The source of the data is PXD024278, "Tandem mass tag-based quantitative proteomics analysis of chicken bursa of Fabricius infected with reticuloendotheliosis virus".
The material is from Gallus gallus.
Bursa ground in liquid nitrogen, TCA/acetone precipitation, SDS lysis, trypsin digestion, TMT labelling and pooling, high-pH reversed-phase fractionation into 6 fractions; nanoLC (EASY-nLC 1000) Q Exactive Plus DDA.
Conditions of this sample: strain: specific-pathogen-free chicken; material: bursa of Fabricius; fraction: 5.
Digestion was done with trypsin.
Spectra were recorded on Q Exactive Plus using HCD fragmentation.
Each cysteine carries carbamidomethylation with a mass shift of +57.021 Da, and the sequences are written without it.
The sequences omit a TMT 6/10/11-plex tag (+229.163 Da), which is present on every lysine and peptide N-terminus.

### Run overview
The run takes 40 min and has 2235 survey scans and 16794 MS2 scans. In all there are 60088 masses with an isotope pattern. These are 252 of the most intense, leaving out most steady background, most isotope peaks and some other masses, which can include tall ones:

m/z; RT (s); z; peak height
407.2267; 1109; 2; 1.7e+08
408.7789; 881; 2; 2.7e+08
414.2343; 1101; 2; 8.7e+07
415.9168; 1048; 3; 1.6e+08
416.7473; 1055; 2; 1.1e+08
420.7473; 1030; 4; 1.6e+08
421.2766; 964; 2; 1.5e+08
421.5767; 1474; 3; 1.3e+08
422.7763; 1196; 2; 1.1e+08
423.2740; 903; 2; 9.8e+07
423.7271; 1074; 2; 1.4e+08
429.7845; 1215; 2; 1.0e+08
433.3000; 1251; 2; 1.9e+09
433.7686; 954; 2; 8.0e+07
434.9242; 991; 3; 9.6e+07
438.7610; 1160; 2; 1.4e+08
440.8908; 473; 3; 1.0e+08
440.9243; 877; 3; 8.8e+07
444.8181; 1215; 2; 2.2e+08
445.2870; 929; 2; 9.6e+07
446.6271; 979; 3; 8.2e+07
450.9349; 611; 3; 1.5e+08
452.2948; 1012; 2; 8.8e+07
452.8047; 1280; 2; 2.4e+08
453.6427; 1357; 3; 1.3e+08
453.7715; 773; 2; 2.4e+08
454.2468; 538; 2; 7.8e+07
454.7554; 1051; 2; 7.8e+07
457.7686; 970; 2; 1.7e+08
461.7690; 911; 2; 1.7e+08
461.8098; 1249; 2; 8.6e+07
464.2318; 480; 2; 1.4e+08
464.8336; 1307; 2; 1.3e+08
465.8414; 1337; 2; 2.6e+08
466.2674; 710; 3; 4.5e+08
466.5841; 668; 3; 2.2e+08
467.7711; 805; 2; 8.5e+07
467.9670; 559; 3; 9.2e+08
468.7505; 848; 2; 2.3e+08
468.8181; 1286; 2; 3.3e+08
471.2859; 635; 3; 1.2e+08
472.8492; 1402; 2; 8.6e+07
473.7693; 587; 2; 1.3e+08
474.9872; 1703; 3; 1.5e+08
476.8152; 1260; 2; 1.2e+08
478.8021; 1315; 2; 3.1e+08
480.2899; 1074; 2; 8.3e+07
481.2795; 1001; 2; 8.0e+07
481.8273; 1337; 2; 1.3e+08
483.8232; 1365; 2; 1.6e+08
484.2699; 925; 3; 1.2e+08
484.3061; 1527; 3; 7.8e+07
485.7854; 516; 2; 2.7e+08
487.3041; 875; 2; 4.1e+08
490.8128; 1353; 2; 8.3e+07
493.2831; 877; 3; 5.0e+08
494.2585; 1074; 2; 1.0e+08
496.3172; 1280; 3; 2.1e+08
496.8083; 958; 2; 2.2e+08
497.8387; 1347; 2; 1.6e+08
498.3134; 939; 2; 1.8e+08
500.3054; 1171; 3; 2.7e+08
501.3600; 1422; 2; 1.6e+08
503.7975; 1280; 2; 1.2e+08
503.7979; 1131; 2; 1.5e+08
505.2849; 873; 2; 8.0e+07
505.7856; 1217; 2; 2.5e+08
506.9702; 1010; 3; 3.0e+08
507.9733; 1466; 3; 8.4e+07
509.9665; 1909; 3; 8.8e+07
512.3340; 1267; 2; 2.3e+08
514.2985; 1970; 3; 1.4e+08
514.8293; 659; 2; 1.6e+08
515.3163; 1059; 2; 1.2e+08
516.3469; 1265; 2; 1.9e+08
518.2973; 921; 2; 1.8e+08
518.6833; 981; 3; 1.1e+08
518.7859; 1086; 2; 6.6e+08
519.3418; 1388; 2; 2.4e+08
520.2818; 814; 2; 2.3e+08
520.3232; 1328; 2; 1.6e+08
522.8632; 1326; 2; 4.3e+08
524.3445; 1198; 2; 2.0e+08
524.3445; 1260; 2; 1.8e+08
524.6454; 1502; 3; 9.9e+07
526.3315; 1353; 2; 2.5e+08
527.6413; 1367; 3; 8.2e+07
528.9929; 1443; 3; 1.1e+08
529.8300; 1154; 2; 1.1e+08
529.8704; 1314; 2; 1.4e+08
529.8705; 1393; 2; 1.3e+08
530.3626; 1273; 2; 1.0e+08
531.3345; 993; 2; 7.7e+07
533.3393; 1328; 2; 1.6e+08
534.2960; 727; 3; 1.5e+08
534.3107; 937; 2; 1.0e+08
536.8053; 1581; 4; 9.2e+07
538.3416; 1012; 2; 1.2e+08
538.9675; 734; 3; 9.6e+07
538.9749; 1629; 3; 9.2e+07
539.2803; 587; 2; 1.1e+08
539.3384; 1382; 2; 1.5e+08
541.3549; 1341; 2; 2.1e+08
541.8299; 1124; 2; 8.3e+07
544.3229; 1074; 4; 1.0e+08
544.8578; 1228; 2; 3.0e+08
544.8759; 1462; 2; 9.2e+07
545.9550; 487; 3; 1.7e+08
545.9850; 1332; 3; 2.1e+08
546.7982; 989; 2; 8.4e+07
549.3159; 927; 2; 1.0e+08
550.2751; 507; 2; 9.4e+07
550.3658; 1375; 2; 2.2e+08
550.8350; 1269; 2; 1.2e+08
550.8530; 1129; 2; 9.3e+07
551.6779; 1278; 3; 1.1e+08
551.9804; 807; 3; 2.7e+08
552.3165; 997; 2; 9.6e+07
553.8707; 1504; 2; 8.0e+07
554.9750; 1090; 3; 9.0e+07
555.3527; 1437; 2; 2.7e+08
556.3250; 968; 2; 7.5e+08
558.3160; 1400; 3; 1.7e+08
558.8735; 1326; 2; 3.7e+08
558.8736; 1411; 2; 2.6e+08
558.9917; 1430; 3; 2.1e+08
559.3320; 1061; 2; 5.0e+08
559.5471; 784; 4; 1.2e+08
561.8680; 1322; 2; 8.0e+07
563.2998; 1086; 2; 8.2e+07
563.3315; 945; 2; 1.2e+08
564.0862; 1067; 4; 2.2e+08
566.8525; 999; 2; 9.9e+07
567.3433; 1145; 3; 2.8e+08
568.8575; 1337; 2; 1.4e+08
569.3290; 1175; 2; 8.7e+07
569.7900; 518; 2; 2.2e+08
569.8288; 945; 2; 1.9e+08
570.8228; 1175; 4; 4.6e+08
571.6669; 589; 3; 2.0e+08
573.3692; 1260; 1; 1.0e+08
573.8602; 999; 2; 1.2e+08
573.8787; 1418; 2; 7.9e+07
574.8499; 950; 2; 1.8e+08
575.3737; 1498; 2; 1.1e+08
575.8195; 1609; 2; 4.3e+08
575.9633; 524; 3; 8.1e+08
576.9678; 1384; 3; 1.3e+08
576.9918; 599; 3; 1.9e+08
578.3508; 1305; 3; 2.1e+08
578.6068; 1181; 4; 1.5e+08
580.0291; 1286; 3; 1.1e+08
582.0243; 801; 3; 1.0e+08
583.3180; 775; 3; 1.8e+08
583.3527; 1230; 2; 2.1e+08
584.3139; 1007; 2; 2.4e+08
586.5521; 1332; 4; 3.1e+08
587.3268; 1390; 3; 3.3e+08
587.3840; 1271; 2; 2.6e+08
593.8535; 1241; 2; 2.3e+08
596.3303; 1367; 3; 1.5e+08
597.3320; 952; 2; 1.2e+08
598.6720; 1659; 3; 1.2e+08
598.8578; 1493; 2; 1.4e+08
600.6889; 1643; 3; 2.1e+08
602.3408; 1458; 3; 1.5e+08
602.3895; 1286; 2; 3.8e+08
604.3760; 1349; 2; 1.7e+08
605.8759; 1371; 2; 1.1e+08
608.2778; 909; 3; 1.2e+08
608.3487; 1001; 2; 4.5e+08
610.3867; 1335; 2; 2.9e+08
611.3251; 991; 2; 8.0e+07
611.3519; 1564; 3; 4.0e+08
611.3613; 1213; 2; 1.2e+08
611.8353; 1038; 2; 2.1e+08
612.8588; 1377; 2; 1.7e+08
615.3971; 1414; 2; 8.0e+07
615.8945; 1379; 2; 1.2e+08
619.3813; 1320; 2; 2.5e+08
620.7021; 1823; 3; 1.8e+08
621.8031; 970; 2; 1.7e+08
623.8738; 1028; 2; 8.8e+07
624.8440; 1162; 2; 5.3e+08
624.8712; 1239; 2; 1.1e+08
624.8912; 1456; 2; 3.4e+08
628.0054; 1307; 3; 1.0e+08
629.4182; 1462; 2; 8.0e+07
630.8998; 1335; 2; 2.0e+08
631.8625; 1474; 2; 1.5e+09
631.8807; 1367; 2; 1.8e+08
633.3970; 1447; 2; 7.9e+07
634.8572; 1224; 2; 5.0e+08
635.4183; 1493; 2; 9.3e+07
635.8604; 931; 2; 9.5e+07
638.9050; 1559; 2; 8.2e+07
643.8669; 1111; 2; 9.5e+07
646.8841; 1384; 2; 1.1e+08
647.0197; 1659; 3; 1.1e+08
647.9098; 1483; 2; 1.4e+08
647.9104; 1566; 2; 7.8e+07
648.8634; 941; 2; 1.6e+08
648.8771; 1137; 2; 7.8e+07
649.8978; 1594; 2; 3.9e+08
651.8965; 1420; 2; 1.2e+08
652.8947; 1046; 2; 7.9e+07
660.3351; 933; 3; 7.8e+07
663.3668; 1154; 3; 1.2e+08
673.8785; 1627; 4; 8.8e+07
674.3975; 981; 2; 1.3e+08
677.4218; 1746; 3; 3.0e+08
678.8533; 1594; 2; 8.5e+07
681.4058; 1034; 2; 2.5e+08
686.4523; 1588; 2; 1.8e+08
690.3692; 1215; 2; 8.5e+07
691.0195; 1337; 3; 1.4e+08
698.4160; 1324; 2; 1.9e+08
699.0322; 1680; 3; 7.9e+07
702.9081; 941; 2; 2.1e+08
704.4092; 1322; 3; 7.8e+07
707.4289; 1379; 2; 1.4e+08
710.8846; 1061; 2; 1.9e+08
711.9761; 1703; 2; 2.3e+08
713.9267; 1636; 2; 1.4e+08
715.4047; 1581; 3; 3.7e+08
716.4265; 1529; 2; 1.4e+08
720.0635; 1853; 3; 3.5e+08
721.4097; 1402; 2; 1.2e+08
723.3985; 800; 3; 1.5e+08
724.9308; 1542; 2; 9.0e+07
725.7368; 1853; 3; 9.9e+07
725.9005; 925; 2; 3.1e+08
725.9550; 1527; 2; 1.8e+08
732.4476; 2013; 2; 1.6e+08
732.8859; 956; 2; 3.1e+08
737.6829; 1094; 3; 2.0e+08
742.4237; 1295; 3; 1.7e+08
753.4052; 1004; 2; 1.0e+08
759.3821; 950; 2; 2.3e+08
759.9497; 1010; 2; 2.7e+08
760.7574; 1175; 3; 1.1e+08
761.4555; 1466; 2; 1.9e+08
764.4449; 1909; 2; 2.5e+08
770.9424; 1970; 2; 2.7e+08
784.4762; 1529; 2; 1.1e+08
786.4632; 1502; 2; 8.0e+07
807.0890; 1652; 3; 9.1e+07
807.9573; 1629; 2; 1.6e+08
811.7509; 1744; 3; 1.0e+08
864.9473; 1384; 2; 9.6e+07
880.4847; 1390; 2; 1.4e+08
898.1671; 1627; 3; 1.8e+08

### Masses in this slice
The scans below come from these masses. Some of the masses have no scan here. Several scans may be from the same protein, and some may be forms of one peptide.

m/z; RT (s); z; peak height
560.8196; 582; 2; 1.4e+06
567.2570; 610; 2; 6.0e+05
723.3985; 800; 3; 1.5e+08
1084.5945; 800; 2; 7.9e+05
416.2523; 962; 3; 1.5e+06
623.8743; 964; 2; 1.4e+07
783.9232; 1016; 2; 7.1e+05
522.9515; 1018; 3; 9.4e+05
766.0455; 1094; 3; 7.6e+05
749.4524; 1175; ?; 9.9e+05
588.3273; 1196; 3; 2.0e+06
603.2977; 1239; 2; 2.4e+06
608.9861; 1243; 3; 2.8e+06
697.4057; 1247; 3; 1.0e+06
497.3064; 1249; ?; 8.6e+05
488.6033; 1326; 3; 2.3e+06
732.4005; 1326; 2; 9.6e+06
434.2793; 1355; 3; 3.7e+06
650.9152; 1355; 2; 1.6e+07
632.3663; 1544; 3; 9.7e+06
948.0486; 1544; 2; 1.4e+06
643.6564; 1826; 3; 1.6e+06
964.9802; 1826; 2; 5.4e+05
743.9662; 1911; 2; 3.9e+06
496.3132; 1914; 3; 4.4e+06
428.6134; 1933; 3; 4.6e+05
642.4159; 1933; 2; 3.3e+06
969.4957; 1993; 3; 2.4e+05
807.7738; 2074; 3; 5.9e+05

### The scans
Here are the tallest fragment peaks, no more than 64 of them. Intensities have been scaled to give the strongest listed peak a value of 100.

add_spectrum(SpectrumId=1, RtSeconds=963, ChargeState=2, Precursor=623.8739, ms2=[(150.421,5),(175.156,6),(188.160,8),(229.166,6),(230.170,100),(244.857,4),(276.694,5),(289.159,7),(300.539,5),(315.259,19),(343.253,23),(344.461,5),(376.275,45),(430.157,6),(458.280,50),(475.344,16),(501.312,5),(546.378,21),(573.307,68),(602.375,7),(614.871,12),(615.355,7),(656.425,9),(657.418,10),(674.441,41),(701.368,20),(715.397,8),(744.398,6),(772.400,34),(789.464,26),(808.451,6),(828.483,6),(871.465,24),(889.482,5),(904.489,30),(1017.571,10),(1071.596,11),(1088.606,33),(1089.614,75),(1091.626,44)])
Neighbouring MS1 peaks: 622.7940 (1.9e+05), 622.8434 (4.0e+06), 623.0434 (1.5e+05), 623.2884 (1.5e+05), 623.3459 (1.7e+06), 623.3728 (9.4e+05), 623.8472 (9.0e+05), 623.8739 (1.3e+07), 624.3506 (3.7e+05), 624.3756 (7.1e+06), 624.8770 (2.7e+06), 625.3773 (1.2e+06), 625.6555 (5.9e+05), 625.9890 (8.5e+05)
Candidate peptides:
#1 IDDQAVK [high, 99%]
Interpreted peaks: whole tag = 230.170, a1 = 315.259, b1 = 343.253, y1 = 376.275, int. DDQA = 430.157, b2 = 458.280, y2 = 475.344, y3 = 546.378, b3 = 573.307, parent-H2O 2+ = 614.871, parent-NH3 2+ = 615.355, y4-H2O = 656.425, y4-NH3 = 657.418, y4 = 674.441, b4 = 701.368, b5 = 772.400, y5 = 789.464, b6 = 871.465, y6 = 904.489

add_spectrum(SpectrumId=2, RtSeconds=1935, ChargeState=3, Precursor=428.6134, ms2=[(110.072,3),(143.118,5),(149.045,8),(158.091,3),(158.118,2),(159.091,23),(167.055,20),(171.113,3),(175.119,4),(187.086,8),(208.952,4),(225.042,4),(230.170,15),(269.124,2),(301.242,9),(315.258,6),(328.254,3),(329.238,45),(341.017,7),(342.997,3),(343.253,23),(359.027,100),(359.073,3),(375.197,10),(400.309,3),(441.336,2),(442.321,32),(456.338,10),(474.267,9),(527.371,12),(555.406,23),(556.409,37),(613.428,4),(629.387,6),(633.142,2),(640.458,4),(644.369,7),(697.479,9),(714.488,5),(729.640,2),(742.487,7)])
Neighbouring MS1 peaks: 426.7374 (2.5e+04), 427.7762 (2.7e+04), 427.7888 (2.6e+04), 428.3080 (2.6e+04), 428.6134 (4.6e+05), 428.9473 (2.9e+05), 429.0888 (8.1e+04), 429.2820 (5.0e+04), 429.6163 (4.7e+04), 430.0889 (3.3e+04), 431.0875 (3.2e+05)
Candidate peptides:
#1 LLALGLVAER [high, 99%]
Interpreted peaks: y1-NH3 = 158.091, y1 = 175.119, whole tag = 230.170, a1 = 315.258, b1 = 343.253, y3 = 375.197, b2 = 456.338, y4 = 474.267, b3 = 527.371, b4 = 640.458, y6 = 644.369, b5 = 697.479

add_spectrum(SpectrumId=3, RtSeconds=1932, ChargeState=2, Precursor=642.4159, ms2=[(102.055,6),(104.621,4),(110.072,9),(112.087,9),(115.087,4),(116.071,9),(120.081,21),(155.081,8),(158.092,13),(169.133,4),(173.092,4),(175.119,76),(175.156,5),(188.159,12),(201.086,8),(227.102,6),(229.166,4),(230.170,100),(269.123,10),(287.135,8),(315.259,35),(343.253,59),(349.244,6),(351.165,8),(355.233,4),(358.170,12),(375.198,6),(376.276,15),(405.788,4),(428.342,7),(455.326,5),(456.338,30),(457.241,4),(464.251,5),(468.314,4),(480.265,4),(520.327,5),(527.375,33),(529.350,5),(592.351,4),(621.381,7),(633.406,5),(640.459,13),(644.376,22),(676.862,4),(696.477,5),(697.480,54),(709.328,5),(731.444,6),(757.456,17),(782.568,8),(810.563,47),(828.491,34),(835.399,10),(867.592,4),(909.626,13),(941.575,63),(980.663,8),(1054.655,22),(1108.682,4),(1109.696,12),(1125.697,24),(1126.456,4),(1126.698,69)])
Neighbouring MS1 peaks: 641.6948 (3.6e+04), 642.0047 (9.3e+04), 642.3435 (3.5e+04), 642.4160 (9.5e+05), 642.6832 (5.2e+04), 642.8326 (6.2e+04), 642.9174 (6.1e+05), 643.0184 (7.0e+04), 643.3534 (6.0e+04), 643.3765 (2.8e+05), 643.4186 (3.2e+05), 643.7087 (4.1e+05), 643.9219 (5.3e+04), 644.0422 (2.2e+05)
Same neutral mass as scan 2, at another charge and at about the same time. Shared peaks include that scan's b1, b2, b3, b4, b5, y1, y3 and y6.
Candidate peptides:
#1 LLALGLVAER [high, 99%]
Interpreted peaks: imm E = 102.055, imm R-NH3 = 112.087, y1-NH3 = 158.092, int. AE-CO = 173.092, y1 = 175.119, int. AE = 201.086, whole tag = 230.170, y2-NH3 = 287.135, a1 = 315.259, b1 = 343.253, int. LALG = 355.233, y3-NH3 = 358.170, y3 = 375.198, a2 = 428.342, b2 = 456.338, y4-NH3 = 457.241, b3 = 527.375, parent-H2O 2+ = 633.406, b4 = 640.459, y6 = 644.376, b5 = 697.480, y7 = 757.456, a6 = 782.568, b6 = 810.563, y8 = 828.491, b7 = 909.626, y9 = 941.575, b8 = 980.663

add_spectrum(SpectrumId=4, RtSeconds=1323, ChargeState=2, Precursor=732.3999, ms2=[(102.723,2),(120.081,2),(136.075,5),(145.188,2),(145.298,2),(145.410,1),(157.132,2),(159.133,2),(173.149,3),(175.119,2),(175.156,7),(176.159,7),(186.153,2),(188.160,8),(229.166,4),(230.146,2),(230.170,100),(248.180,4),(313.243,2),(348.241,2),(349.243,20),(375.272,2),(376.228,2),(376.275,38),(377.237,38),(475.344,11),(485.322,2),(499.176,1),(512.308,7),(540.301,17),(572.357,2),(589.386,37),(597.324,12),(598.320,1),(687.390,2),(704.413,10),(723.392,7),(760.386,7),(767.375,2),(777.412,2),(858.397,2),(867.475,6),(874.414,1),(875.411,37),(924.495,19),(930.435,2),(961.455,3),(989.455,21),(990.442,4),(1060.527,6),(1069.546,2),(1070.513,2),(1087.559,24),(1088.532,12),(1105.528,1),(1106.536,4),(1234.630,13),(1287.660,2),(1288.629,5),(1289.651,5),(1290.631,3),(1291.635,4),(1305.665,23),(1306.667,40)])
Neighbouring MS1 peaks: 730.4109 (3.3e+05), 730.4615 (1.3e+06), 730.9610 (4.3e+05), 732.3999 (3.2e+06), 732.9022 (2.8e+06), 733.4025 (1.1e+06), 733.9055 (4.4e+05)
Candidate peptides:
#1 FYGYDNVK [high, 99%]
Interpreted peaks: imm F = 120.081, imm Y = 136.075, whole tag = 230.170, a1 = 349.243, y1 = 376.275, b1 = 377.237, y2 = 475.344, a2 = 512.308, b2 = 540.301, y3-NH3 = 572.357, y3 = 589.386, b3 = 597.324, y4-NH3 = 687.390, y4 = 704.413, parent-H2O 2+ = 723.392, b4 = 760.386, y5 = 867.475, b5 = 875.411, y6 = 924.495, a6 = 961.455, b6 = 989.455, a7 = 1060.527, y7-H2O = 1069.546, b7-H2O = 1070.513, y7 = 1087.559, b7 = 1088.532

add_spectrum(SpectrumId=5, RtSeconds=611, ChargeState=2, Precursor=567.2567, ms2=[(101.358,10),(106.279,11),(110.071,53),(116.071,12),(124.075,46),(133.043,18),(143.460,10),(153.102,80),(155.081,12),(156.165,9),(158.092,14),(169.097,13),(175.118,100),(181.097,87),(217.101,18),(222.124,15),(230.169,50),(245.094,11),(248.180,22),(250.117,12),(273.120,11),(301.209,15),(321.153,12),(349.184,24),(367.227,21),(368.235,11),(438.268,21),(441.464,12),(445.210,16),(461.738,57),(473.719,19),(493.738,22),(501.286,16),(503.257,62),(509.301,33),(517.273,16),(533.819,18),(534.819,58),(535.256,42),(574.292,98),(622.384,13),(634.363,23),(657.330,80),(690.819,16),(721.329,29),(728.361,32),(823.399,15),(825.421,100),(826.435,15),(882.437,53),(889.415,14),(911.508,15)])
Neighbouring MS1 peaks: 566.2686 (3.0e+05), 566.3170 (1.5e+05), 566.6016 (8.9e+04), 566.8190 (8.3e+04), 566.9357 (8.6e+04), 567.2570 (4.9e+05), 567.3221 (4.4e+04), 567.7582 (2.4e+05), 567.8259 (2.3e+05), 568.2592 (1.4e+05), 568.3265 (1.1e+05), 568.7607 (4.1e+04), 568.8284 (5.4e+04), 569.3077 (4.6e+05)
Candidate peptides: no reliable match

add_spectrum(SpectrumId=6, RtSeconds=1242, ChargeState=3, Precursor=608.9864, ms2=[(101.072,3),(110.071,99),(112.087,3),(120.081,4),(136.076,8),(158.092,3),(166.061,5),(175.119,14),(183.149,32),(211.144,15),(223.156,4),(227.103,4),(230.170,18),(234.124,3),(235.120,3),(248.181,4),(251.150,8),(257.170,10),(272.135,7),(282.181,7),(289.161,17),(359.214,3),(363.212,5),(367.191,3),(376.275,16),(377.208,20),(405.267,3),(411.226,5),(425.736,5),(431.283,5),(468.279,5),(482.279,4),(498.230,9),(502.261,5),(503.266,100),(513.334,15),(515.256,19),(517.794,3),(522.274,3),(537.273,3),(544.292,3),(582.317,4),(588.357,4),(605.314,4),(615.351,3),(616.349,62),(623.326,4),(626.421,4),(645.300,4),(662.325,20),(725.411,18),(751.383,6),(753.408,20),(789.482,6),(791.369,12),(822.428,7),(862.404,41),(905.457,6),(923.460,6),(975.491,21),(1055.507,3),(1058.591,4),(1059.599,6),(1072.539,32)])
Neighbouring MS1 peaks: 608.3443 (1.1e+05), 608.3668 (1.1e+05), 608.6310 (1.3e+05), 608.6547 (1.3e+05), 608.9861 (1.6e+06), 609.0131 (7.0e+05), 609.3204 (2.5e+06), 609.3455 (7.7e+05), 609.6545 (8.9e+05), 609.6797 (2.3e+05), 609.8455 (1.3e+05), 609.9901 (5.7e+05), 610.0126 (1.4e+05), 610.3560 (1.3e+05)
Candidate peptides:
#1 GTDLHPLAEFPENR [high, 99%]
Interpreted peaks: imm H = 110.071, imm R-NH3 = 112.087, imm F = 120.081, y1-NH3 = 158.092, y1 = 175.119, int. PL-CO = 183.149, int. PL = 211.144, int. LH-CO = 223.156, int. PE = 227.103, whole tag = 230.170, int. HP = 235.120, int. LH = 251.150, y2-NH3 = 272.135, int. PLA = 282.181, y2 = 289.161, b5 2+ = 377.208, int. PLAE = 411.226, b6 2+ = 425.736, b7 2+ = 482.279, y4-NH3 = 498.230, b3 = 503.266, y4 = 515.256, b8 2+ = 517.794, b9 2+ = 582.317, a4 = 588.357, b4 = 616.349, y5-NH3 = 645.300, y5 = 662.325, a5 = 725.411, b5 = 753.408, y6 = 791.369, y7 = 862.404, y8 = 975.491, y9-NH3 = 1055.507, y9 = 1072.539

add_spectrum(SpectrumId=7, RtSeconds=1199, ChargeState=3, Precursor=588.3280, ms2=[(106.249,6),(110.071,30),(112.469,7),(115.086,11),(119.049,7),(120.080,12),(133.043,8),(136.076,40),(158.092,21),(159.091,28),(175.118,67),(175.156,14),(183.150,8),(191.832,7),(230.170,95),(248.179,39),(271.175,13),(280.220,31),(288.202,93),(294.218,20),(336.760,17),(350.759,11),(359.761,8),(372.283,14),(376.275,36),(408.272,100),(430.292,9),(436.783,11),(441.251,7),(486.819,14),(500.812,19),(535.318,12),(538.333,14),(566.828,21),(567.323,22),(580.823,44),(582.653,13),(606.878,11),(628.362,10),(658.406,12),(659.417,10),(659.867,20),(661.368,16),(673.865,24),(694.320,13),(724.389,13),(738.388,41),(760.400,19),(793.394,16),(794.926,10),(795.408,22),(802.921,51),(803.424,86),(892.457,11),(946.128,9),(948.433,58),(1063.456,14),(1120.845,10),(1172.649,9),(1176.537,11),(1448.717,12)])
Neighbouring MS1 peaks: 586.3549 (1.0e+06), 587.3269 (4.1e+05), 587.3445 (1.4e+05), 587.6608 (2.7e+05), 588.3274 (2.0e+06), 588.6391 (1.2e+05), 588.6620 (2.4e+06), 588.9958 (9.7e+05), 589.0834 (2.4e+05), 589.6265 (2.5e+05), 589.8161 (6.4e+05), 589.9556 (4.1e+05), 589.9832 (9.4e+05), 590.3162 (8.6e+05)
Candidate peptides:
#1 KLDGQCWEIR [high, 99%]
Interpreted peaks: imm C(cam) = 133.043, y1-NH3 = 158.092, imm W = 159.091, y1 = 175.118, whole tag = 230.170, y2-NH3 = 271.175, y2 = 288.202, b1 2+ = 294.218, b2 2+ = 350.759, b3 2+ = 408.272, b4 2+ = 436.783, b5 2+ = 500.812, b6 2+ = 580.823, parent-NH3 3+ = 582.653, b7 2+ = 673.865, b8 2+ = 738.388, b9 2+ = 794.926, y7 = 948.433, y8 = 1063.456, y9 = 1176.537

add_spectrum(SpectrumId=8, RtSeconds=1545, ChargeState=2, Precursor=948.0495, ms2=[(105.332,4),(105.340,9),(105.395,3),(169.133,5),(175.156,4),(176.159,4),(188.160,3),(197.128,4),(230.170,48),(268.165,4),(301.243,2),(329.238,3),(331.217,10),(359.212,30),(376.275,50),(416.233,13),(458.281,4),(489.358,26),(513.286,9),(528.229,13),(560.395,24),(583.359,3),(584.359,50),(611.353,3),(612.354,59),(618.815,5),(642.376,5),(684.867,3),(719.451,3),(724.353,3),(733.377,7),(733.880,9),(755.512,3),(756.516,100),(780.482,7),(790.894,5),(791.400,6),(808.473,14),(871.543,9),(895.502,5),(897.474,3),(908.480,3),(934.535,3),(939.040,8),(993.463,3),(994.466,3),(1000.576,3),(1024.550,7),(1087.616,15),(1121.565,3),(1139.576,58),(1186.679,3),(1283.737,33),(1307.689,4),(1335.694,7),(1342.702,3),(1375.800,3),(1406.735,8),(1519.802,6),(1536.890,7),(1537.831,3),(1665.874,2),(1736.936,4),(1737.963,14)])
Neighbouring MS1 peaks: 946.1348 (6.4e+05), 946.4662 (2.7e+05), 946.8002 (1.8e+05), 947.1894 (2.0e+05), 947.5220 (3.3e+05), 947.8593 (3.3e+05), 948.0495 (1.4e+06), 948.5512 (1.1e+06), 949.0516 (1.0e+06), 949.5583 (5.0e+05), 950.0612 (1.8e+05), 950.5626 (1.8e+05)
Candidate peptides:
#1 EGPVPVSEDPVAIK [high, 99%]
Interpreted peaks: int. PV-CO = 169.133, int. PV = 197.128, whole tag = 230.170, int. PVA = 268.165, a1 = 331.217, b1 = 359.212, y1 = 376.275, b2 = 416.233, y2 = 489.358, b3 = 513.286, int. PVSED = 528.229, y3 = 560.395, a4 = 584.359, b4 = 612.354, y10 2+ = 642.376, y5 = 756.516, a6 = 780.482, b6 = 808.473, y6 = 871.543, b7 = 895.502, parent-H2O 2+ = 939.040, y7 = 1000.576, b8 = 1024.550, y8 = 1087.616, b9-H2O = 1121.565, b9 = 1139.576, y9 = 1186.679, y10 = 1283.737, b11 = 1335.694, b12 = 1406.735, y13 = 1536.890

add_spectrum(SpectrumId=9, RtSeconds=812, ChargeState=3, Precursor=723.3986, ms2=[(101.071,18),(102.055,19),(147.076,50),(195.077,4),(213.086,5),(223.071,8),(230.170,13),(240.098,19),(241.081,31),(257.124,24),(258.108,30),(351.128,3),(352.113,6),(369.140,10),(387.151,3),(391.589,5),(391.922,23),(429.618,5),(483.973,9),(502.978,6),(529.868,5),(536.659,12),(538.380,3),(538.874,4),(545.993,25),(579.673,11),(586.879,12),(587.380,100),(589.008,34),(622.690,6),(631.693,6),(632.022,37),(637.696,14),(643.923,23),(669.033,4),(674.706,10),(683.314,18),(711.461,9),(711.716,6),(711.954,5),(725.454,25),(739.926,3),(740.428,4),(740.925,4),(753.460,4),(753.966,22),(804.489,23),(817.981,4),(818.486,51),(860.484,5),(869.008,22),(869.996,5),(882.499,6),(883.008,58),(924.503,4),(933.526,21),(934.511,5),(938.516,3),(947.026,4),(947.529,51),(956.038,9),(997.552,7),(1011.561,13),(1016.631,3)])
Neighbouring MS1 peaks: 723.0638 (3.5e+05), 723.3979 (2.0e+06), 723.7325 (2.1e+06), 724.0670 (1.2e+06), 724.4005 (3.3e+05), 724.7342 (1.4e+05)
Candidate peptides:
#1 KKNDIYGEEEQQ [high, 99%]
Interpreted peaks: imm Q = 101.071, imm E = 102.055, y1 = 147.076, whole tag = 230.170, y2-H2O = 257.124, y2-NH3 = 258.108, y3-NH3 = 387.151, b3 2+ = 529.868, b4 2+ = 587.380, b5 2+ = 643.923, b6 2+ = 725.454, b7 2+ = 753.966, b8 2+ = 818.486, b9 2+ = 883.008, b10-H2O 2+ = 938.516, b10 2+ = 947.529, b11 2+ = 1011.561

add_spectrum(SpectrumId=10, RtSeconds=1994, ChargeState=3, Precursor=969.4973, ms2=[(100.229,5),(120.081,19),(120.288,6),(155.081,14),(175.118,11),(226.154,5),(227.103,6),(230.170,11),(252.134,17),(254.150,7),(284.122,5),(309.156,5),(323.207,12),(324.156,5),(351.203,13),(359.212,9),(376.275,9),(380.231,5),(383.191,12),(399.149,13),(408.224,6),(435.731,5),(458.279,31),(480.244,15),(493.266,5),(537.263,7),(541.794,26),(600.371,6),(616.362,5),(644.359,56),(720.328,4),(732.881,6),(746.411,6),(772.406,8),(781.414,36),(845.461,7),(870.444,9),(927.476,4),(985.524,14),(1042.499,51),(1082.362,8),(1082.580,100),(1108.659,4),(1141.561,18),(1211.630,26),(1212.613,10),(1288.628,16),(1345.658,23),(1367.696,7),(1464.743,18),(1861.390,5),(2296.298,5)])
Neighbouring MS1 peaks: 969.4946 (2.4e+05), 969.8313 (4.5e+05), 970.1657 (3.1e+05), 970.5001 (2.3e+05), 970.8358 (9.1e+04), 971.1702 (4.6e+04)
Candidate peptides:
#1 EVWPEGDVFGPPGVEPPEETQLLR [high, 99%]
Interpreted peaks: imm F = 120.081, int. GP = 155.081, y1 = 175.118, int. PE = 227.103, whole tag = 230.170, int. GPP = 252.134, int. PGV = 254.150, int. PEG = 284.122, int. GPPG = 309.156, int. EPP = 324.156, int. PPGV = 351.203, b1 = 359.212, int. PGVE = 383.191, int. PEGD = 399.149, y7-H2O 2+ = 435.731, b2 = 458.279, int. PPGVE = 480.244, y8 2+ = 493.266, y9 2+ = 541.794, a3 = 616.362, b3 = 644.359, y13 2+ = 732.881, y14-H2O 2+ = 772.406, y14 2+ = 781.414, b5 = 870.444, b6 = 927.476, y8 = 985.524, b7 = 1042.499, y9 = 1082.580, b8 = 1141.561, y10 = 1211.630, b9 = 1288.628, b10 = 1345.658, y12 = 1367.696, y13 = 1464.743

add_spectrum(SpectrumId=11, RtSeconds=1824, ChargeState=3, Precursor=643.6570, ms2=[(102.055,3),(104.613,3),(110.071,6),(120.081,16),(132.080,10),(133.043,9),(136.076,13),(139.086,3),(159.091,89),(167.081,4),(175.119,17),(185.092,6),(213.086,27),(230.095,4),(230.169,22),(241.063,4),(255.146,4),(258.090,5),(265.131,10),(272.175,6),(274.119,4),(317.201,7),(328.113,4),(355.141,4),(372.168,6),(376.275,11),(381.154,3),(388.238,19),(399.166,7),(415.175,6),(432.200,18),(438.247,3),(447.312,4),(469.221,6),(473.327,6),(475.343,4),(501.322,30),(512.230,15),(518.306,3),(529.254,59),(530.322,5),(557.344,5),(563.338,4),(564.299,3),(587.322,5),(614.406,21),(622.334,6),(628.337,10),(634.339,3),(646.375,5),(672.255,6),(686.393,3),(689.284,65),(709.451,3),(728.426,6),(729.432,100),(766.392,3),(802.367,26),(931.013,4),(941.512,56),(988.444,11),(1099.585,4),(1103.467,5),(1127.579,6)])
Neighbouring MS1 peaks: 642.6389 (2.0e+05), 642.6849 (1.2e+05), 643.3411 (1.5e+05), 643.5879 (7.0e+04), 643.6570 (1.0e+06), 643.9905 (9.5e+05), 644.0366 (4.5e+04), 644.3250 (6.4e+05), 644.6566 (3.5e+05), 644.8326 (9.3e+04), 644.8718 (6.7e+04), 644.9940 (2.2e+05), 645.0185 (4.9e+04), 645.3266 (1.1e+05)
Candidate peptides:
#1 SALLDPDWICPPCR [high, 99%]
Interpreted peaks: imm C(cam) = 133.043, imm W = 159.091, y1 = 175.119, int. DP-CO = 185.092, int. DP = 213.086, int. CP-CO = 230.095, whole tag = 230.169, int. CP = 258.090, y4 2+ = 265.131, int. IC = 274.119, b1 = 317.201, int. DPD = 328.113, int. CPP = 355.141, b2 = 388.238, int. PDW = 399.166, y3-NH3 = 415.175, y3 = 432.200, a3 = 473.327, b3 = 501.322, y4-NH3 = 512.230, y4 = 529.254, b4 = 614.406, y5-NH3 = 672.255, y5 = 689.284, b5 = 729.432, y6 = 802.367, b7 = 941.512, y7 = 988.444, y8 = 1103.467

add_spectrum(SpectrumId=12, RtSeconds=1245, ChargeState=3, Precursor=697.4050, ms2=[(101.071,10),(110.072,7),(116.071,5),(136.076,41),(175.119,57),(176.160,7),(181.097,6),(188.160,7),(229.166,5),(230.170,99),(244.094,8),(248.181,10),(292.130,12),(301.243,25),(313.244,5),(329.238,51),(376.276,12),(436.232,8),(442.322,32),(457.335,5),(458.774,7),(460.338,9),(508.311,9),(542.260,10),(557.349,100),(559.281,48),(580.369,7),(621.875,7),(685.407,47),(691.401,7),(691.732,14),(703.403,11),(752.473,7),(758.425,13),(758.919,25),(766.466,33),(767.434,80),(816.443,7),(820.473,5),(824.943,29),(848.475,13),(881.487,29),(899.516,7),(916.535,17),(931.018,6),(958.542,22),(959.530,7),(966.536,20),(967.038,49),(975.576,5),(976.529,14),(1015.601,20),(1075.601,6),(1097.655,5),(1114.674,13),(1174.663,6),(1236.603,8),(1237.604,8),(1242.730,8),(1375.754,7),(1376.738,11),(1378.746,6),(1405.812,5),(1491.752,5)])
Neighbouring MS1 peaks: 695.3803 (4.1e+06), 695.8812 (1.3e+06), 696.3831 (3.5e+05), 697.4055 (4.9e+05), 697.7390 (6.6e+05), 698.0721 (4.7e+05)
Candidate peptides:
#1 VIN[Deamidated]QYQVVKPSAER [high, 99%]
Interpreted peaks: imm Q = 101.071, imm Y = 136.076, y1 = 175.119, whole tag = 230.170, int. N[Deamidated]Q = 244.094, int. QY = 292.130, a1 = 301.243, b1 = 329.238, b2 = 442.322, int. VK = 457.335, y6 2+ = 458.774, y7 2+ = 508.311, y5-NH3 = 542.260, b3 = 557.349, y5 = 559.281, y9 2+ = 621.875, b4 = 685.407, parent-H2O 3+ = 691.401, parent-NH3 3+ = 691.732, y10 2+ = 703.403, y11-H2O 2+ = 758.425, y11-NH3 2+ = 758.919, b9 2+ = 766.466, y11 2+ = 767.434, a5 = 820.473, y12 2+ = 824.943, b5 = 848.475, y13 2+ = 881.487, y6-NH3 = 899.516, y6 = 916.535, b13 2+ = 958.542, b6 = 976.529, y7 = 1015.601, b7 = 1075.601, y8-NH3 = 1097.655, y8 = 1114.674, b8 = 1174.663, y9 = 1242.730, y10 = 1405.812

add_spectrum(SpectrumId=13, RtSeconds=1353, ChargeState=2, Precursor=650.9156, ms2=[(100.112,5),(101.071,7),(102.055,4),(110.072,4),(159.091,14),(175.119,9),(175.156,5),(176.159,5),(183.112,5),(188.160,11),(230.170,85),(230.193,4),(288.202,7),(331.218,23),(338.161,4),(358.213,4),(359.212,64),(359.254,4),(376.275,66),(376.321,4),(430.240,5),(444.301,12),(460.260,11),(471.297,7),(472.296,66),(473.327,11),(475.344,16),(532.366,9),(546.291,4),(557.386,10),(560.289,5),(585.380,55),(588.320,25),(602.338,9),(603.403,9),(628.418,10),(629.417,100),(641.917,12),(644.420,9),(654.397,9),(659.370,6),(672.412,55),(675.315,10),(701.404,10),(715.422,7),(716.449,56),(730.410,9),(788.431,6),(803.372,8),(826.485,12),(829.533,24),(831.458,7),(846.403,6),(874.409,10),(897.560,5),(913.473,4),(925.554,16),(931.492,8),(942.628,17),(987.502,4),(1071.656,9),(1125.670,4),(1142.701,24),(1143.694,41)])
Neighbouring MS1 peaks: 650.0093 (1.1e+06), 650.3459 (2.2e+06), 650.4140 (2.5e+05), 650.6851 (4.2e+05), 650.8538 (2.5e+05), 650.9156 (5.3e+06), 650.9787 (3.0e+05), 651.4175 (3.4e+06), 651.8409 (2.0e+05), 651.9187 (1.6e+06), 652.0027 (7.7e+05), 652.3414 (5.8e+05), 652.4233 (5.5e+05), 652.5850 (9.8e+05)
Candidate peptides:
#1 ELLSPGVK [high, 99%]
Interpreted peaks: imm E = 102.055, whole tag = 230.170, a1 = 331.218, b1 = 359.212, y1 = 376.275, a2 = 444.301, b2 = 472.296, y2 = 475.344, y3 = 532.366, a3 = 557.386, b3 = 585.380, y4 = 629.417, a4 = 644.420, b4-H2O = 654.397, b4 = 672.412, y5 = 716.449, b6 = 826.485, y6 = 829.533, a7 = 897.560, b7 = 925.554

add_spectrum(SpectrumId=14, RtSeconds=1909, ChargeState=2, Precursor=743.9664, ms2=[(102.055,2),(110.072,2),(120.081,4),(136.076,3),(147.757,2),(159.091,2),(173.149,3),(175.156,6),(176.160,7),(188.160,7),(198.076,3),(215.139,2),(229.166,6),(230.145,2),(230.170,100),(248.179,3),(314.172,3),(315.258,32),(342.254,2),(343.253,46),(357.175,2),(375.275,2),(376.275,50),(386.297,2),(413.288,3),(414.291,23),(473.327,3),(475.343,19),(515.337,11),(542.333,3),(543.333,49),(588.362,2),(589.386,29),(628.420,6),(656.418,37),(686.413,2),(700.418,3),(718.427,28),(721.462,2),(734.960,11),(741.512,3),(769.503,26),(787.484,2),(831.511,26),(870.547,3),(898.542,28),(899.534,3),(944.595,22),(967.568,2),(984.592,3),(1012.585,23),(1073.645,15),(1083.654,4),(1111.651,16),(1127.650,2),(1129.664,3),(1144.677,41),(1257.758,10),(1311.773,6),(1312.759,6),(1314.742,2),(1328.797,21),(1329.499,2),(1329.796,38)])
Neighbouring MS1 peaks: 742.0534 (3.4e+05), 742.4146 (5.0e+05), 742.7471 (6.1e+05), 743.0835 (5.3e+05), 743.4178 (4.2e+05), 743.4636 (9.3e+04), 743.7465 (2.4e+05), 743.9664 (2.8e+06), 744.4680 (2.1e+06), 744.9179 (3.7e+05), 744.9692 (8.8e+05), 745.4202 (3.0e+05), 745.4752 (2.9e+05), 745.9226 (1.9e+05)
Candidate peptides:
#1 IAELLENVK [high, 99%]
Interpreted peaks: imm E = 102.055, whole tag = 230.170, int. AEL = 314.172, a1 = 315.258, b1 = 343.253, int. LEN = 357.175, y1 = 376.275, a2 = 386.297, b2 = 414.291, y2 = 475.343, a3 = 515.337, b3 = 543.333, y3 = 589.386, a4 = 628.420, b4 = 656.418, y4-H2O = 700.418, y4 = 718.427, parent-H2O 2+ = 734.960, b5 = 769.503, y5 = 831.511, a6 = 870.547, b6 = 898.542, y6 = 944.595, a7 = 984.592, b7 = 1012.585, y7 = 1073.645, a8 = 1083.654, b8 = 1111.651, y8-NH3 = 1127.650, y8 = 1144.677

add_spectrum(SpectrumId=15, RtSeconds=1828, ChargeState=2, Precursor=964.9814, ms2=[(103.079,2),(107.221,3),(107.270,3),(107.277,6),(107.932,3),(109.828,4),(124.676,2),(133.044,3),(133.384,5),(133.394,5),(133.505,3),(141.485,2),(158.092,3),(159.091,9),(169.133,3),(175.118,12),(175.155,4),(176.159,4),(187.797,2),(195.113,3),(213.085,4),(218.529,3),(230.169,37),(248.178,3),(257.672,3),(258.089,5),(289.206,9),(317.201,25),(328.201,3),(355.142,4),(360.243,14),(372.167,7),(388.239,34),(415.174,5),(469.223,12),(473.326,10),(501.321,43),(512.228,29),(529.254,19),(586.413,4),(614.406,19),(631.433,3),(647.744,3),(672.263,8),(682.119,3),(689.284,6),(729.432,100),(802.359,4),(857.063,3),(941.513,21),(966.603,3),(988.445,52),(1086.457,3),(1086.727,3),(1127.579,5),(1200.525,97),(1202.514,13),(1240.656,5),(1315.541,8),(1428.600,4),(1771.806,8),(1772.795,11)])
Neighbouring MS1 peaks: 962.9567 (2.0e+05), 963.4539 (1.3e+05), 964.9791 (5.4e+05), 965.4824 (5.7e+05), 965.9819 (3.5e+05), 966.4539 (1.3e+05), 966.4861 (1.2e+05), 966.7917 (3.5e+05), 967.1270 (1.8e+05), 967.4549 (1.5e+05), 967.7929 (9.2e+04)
Same neutral mass as scan 11, in a different charge state and at about the same time. The peaks in common include that scan's b4, b5, b7, y1, y4, y5, y6 and y7.
Candidate peptides:
#1 SALLDPDWICPPCR [high, 99%]
Interpreted peaks: imm C(cam) = 133.044, y1-NH3 = 158.092, imm W = 159.091, y1 = 175.118, int. PP = 195.113, int. DP = 213.085, whole tag = 230.169, int. CP = 258.089, a1 = 289.206, b1 = 317.201, int. CPP = 355.142, a2 = 360.243, b2 = 388.239, y3-NH3 = 415.174, a3 = 473.326, b3 = 501.321, y4-NH3 = 512.228, y4 = 529.254, a4 = 586.413, b4 = 614.406, y5-NH3 = 672.263, y5 = 689.284, b5 = 729.432, y6 = 802.359, b7 = 941.513, y7 = 988.445, y8-NH3 = 1086.457, b8 = 1127.579, y9 = 1200.525, y10 = 1315.541

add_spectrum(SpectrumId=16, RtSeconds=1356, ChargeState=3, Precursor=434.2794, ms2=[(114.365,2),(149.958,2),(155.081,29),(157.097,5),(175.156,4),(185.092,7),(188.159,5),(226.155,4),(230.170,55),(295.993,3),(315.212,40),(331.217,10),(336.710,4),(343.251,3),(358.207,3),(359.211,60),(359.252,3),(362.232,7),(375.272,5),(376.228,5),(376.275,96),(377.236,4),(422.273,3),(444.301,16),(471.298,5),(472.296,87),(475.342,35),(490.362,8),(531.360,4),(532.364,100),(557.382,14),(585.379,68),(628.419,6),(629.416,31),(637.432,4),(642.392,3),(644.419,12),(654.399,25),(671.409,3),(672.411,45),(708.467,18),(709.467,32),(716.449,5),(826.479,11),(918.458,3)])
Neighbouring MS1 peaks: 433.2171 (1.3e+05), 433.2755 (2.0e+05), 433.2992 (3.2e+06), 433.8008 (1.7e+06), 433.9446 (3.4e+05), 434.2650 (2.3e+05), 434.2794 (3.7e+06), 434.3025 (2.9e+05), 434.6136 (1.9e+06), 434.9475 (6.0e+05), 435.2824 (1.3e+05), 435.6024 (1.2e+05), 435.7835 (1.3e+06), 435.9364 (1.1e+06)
The same neutral mass as scan 13, at another charge and at about the same time. Shared peaks include scan 13's b3, b4, b6, y1, y2, y3, y4 and y5.
Candidate peptides:
#1 ELLSPGVK [high, 99%]
Interpreted peaks: int. PG = 155.081, int. GV = 157.097, int. SP = 185.092, whole tag = 230.170, y4 2+ = 315.212, a1 = 331.217, b1 = 359.211, y1-NH3 = 359.252, y1 = 376.275, a2 = 444.301, b2 = 472.296, y2 = 475.342, y3 = 532.364, a3 = 557.382, b3 = 585.379, y4 = 629.416, a4 = 644.419, b4-H2O = 654.399, b4 = 672.411, y5 = 716.449, b6 = 826.479

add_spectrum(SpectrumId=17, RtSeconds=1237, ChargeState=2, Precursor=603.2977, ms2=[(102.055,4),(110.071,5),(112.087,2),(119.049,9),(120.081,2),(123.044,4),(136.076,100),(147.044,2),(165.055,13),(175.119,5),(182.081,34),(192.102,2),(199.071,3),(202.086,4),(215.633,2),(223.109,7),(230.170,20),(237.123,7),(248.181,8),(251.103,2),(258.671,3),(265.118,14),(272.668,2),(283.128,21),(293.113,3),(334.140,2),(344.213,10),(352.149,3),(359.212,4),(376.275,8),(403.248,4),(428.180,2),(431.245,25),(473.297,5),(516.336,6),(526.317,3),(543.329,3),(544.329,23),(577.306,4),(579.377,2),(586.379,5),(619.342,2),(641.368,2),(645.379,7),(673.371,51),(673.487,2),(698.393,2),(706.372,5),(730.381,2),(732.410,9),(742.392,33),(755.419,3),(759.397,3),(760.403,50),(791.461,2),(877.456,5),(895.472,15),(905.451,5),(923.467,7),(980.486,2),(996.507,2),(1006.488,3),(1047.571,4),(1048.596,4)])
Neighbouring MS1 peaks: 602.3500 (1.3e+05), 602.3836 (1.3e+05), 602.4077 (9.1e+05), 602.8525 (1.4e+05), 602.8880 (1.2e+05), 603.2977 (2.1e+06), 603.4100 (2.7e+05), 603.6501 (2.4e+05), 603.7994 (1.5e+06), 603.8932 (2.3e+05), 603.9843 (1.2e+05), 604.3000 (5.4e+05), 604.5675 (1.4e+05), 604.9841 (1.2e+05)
Candidate peptides:
#1 NSLESYTY [high, 99%]
Interpreted peaks: imm E = 102.055, imm Y = 136.076, y1 = 182.081, int. SY-CO = 223.109, whole tag = 230.170, int. SY = 251.103, y2-H2O = 265.118, y2 = 283.128, int. SYT-H2O = 334.140, b1 = 344.213, int. SYT = 352.149, a2 = 403.248, y3-H2O = 428.180, b2 = 431.245, a3 = 516.336, b3-H2O = 526.317, b3 = 544.329, a4 = 645.379, b4 = 673.371, a5 = 732.410, b5-H2O = 742.392, b5 = 760.403, a6 = 895.472, b6-H2O = 905.451, b6 = 923.467

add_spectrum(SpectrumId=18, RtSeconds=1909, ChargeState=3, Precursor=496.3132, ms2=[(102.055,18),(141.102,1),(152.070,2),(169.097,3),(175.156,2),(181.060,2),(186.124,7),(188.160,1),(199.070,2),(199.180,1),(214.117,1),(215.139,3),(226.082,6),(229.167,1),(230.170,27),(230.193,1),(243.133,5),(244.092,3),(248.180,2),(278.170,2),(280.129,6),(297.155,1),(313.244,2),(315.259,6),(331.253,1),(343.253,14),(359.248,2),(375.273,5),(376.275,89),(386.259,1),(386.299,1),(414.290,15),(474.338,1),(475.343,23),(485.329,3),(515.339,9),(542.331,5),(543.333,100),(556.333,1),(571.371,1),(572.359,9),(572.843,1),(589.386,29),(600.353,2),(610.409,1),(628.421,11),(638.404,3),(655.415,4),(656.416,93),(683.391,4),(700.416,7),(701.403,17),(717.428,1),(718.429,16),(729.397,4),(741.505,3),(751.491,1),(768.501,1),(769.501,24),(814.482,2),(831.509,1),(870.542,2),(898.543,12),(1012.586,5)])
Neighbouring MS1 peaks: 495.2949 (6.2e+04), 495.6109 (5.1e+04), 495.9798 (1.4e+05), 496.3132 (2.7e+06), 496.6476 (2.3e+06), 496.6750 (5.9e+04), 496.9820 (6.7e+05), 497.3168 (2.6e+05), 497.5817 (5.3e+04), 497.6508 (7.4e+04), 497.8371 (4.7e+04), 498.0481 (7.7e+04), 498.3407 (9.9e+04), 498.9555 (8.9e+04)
Same neutral mass as scan 14, in a different charge state and at about the same time. Shared peaks include scan 14's b5, b6, b7, y1, y2, y3, y4 and y5.
Candidate peptides:
#1 IAELLENVK [high, 99%]
Interpreted peaks: imm E = 102.055, int. NV-CO = 186.124, int. NV = 214.117, int. EL-CO = 215.139, int. EN-H2O = 226.082, whole tag = 230.170, int. EL = 243.133, int. EN = 244.092, a1 = 315.259, b1 = 343.253, y1-NH3 = 359.248, y1 = 376.275, a2 = 386.299, b2 = 414.290, y2 = 475.343, a3 = 515.339, b3 = 543.333, y3-H2O = 571.371, y3-NH3 = 572.359, y8 2+ = 572.843, y3 = 589.386, a4 = 628.421, b4-H2O = 638.404, b4 = 656.416, y4-H2O = 700.416, y4-NH3 = 701.403, y4 = 718.429, a5 = 741.505, b5-H2O = 751.491, b5 = 769.501, y5-NH3 = 814.482, y5 = 831.509, a6 = 870.542, b6 = 898.543, b7 = 1012.586

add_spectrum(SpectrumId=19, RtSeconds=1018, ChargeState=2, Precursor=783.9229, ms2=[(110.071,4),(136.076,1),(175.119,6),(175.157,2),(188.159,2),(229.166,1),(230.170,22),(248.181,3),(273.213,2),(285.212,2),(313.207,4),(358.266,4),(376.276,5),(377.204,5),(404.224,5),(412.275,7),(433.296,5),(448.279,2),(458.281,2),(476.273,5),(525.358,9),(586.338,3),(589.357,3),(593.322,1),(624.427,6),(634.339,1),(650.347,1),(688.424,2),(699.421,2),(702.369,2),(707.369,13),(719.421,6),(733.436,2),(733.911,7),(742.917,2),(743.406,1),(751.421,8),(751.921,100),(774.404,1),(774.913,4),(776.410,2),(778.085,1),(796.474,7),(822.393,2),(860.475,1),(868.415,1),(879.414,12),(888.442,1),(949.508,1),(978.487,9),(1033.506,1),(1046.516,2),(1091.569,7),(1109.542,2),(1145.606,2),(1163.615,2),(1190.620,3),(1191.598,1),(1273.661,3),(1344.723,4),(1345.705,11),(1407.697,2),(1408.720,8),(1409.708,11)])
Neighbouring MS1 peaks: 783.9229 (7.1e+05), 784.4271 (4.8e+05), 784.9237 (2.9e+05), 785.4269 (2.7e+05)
Candidate peptides:
#1 M[Oxidation]VIVGDGGCGK [high, 99%]
Interpreted peaks: whole tag = 230.170, y1-H2O = 358.266, y1 = 376.276, b1 = 377.204, b2-CH4SO = 412.275, y2 = 433.296, a2 = 448.279, b2 = 476.273, b3-CH4SO = 525.358, b3 = 589.357, y3 = 593.322, b4-CH4SO = 624.427, y4 = 650.347, b4 = 688.424, y5 = 707.369, parent-CH4SO 2+ = 751.921, parent-H2O 2+ = 774.913, b6-CH4SO = 796.474, y6 = 822.393, b6 = 860.475, y7 = 879.414, y8 = 978.487, y9 = 1091.569

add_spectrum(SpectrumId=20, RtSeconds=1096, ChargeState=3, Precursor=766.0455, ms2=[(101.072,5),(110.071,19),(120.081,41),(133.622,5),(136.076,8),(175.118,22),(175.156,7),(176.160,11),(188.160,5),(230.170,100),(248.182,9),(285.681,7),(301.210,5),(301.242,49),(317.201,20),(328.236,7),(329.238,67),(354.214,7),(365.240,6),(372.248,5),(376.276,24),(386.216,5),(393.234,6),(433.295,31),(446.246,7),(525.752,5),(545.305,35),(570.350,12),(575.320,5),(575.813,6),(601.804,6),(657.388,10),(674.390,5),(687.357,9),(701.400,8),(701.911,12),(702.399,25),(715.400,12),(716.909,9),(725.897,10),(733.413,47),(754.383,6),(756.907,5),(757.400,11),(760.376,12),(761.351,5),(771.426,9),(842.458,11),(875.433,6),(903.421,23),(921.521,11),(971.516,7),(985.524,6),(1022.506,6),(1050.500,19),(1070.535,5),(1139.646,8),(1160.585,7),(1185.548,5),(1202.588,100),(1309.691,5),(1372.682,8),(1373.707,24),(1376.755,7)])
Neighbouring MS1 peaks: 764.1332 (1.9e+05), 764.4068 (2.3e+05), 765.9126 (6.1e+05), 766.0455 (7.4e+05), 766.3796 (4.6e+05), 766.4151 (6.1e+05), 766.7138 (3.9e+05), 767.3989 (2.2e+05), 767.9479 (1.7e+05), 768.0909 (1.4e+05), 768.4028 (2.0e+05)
Candidate peptides:
#1 ESPGSSEFFQEANSHGK [high, 98%]
Interpreted peaks: imm Q = 101.072, imm H = 110.071, imm F = 120.081, whole tag = 230.170, y3 2+ = 285.681, y1 = 376.276, y5 2+ = 386.216, y2 = 433.295, b2 = 446.246, y3 = 570.350, y4 = 657.388, b5 = 687.357, parent-NH3 3+ = 760.376, y5 = 771.426, y6 = 842.458, a7 = 875.433, b7 = 903.421, y7 = 971.516, b8 = 1050.500

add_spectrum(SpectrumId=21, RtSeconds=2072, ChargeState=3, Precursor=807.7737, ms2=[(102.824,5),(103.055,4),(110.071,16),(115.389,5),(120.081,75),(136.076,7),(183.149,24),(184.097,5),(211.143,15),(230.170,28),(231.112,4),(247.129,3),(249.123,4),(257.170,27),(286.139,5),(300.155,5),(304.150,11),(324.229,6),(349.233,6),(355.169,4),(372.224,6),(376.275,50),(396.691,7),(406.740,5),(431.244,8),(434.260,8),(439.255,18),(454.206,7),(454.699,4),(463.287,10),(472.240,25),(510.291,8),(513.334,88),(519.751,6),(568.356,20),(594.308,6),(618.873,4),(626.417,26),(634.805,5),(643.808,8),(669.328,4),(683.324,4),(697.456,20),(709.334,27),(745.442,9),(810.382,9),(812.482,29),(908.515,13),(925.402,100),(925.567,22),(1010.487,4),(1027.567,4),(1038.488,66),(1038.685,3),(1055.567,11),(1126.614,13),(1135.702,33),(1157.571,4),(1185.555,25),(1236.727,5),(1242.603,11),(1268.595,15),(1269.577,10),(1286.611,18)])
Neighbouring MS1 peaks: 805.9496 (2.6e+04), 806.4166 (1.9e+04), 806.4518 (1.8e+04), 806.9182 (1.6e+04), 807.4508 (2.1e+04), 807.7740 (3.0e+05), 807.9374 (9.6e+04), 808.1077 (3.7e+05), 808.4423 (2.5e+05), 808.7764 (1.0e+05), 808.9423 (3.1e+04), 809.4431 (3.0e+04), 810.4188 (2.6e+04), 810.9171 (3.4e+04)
Candidate peptides:
#1 SNYDTDLFTPILDAIHK [high, 99%]
Interpreted peaks: imm H = 110.071, imm F = 120.081, imm Y = 136.076, int. PI-CO = 183.149, int. PI = 211.143, whole tag = 230.170, int. FT-H2O = 231.112, int. FT = 249.123, y2 2+ = 257.170, int. LDA = 300.155, int. PIL = 324.229, y4 2+ = 349.233, y1 = 376.275, y5 2+ = 406.740, b2 = 431.244, int. PILD = 439.255, y6 2+ = 463.287, int. PILDA = 510.291, y2 = 513.334, y8 2+ = 568.356, b3 = 594.308, y9 2+ = 618.873, y3 = 626.417, y4 = 697.456, b4 = 709.334, b5 = 810.382, y5 = 812.482, b6 = 925.402, y6 = 925.567, b7 = 1038.488, y8 = 1135.702, a8 = 1157.571, b8 = 1185.555, b9-H2O = 1268.595, b9-NH3 = 1269.577, b9 = 1286.611

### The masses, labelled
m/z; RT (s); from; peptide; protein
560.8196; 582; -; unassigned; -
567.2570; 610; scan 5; unassigned; -
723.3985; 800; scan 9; KKNDIYGEEEQQ; GDI1
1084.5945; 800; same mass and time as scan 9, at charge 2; KKNDIYGEEEQQ; GDI1
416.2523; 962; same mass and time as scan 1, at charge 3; IDDQAVK; USP10
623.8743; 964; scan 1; IDDQAVK; USP10
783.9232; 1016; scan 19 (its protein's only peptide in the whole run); M[Oxidation]VIVGDGGCGK; RHOF (rests on one peptide)
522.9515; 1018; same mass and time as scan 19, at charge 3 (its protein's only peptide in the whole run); M[Oxidation]VIVGDGGCGK; RHOF (rests on one peptide)
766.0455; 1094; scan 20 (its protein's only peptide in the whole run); ESPGSSEFFQEANSHGK; MIER1 (rests on one peptide)
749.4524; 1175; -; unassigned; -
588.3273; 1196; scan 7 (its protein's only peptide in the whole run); KLDGQCWEIR; C8G (rests on one peptide)
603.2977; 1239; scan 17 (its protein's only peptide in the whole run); NSLESYTY; Heat shock 70 kDa protein (P08106) (rests on one peptide)
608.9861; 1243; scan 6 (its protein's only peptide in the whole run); GTDLHPLAEFPENR; DCP1B (rests on one peptide)
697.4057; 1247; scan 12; VIN[Deamidated]QYQVVKPSAER; USP10
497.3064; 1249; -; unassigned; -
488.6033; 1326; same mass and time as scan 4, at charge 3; FYGYDNVK; CDCA7L
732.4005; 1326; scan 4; FYGYDNVK; CDCA7L
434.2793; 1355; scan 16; ELLSPGVK; USP10
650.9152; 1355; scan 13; ELLSPGVK; USP10
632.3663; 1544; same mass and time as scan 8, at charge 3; EGPVPVSEDPVAIK; USP10
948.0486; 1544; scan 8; EGPVPVSEDPVAIK; USP10
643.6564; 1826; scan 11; SALLDPDWICPPCR; CDCA7L
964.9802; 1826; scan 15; SALLDPDWICPPCR; CDCA7L
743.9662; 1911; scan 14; IAELLENVK; USP10
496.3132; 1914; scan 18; IAELLENVK; USP10
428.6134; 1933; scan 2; LLALGLVAER; TIMELESS
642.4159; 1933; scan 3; LLALGLVAER; TIMELESS
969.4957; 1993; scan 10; EVWPEGDVFGPPGVEPPEETQLLR; TIMELESS
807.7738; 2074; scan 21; SNYDTDLFTPILDAIHK; AARS2

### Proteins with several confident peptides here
- Scans 1, 8, 12, 13, 14, 16 and 18: 5 peptides of Ubiquitin carboxyl-terminal hydrolase 10 (USP10, Q5ZJN4). These scans cover residues 368-390, 702-709 and 752-772 of its 785 residues.
- Scans 2, 3 and 10: 2 peptides of Timeless circadian regulator (TIMELESS, A0A8V0ZW33). These scans cover residues 572-595 and 877-886 of its 1108 residues.
- Scans 4, 11 and 15: 2 peptides of Cell division cycle associated 7 like (CDCA7L, A0A8V0XB89). These scans cover residues 352-365 and 391-398 of its 412 residues.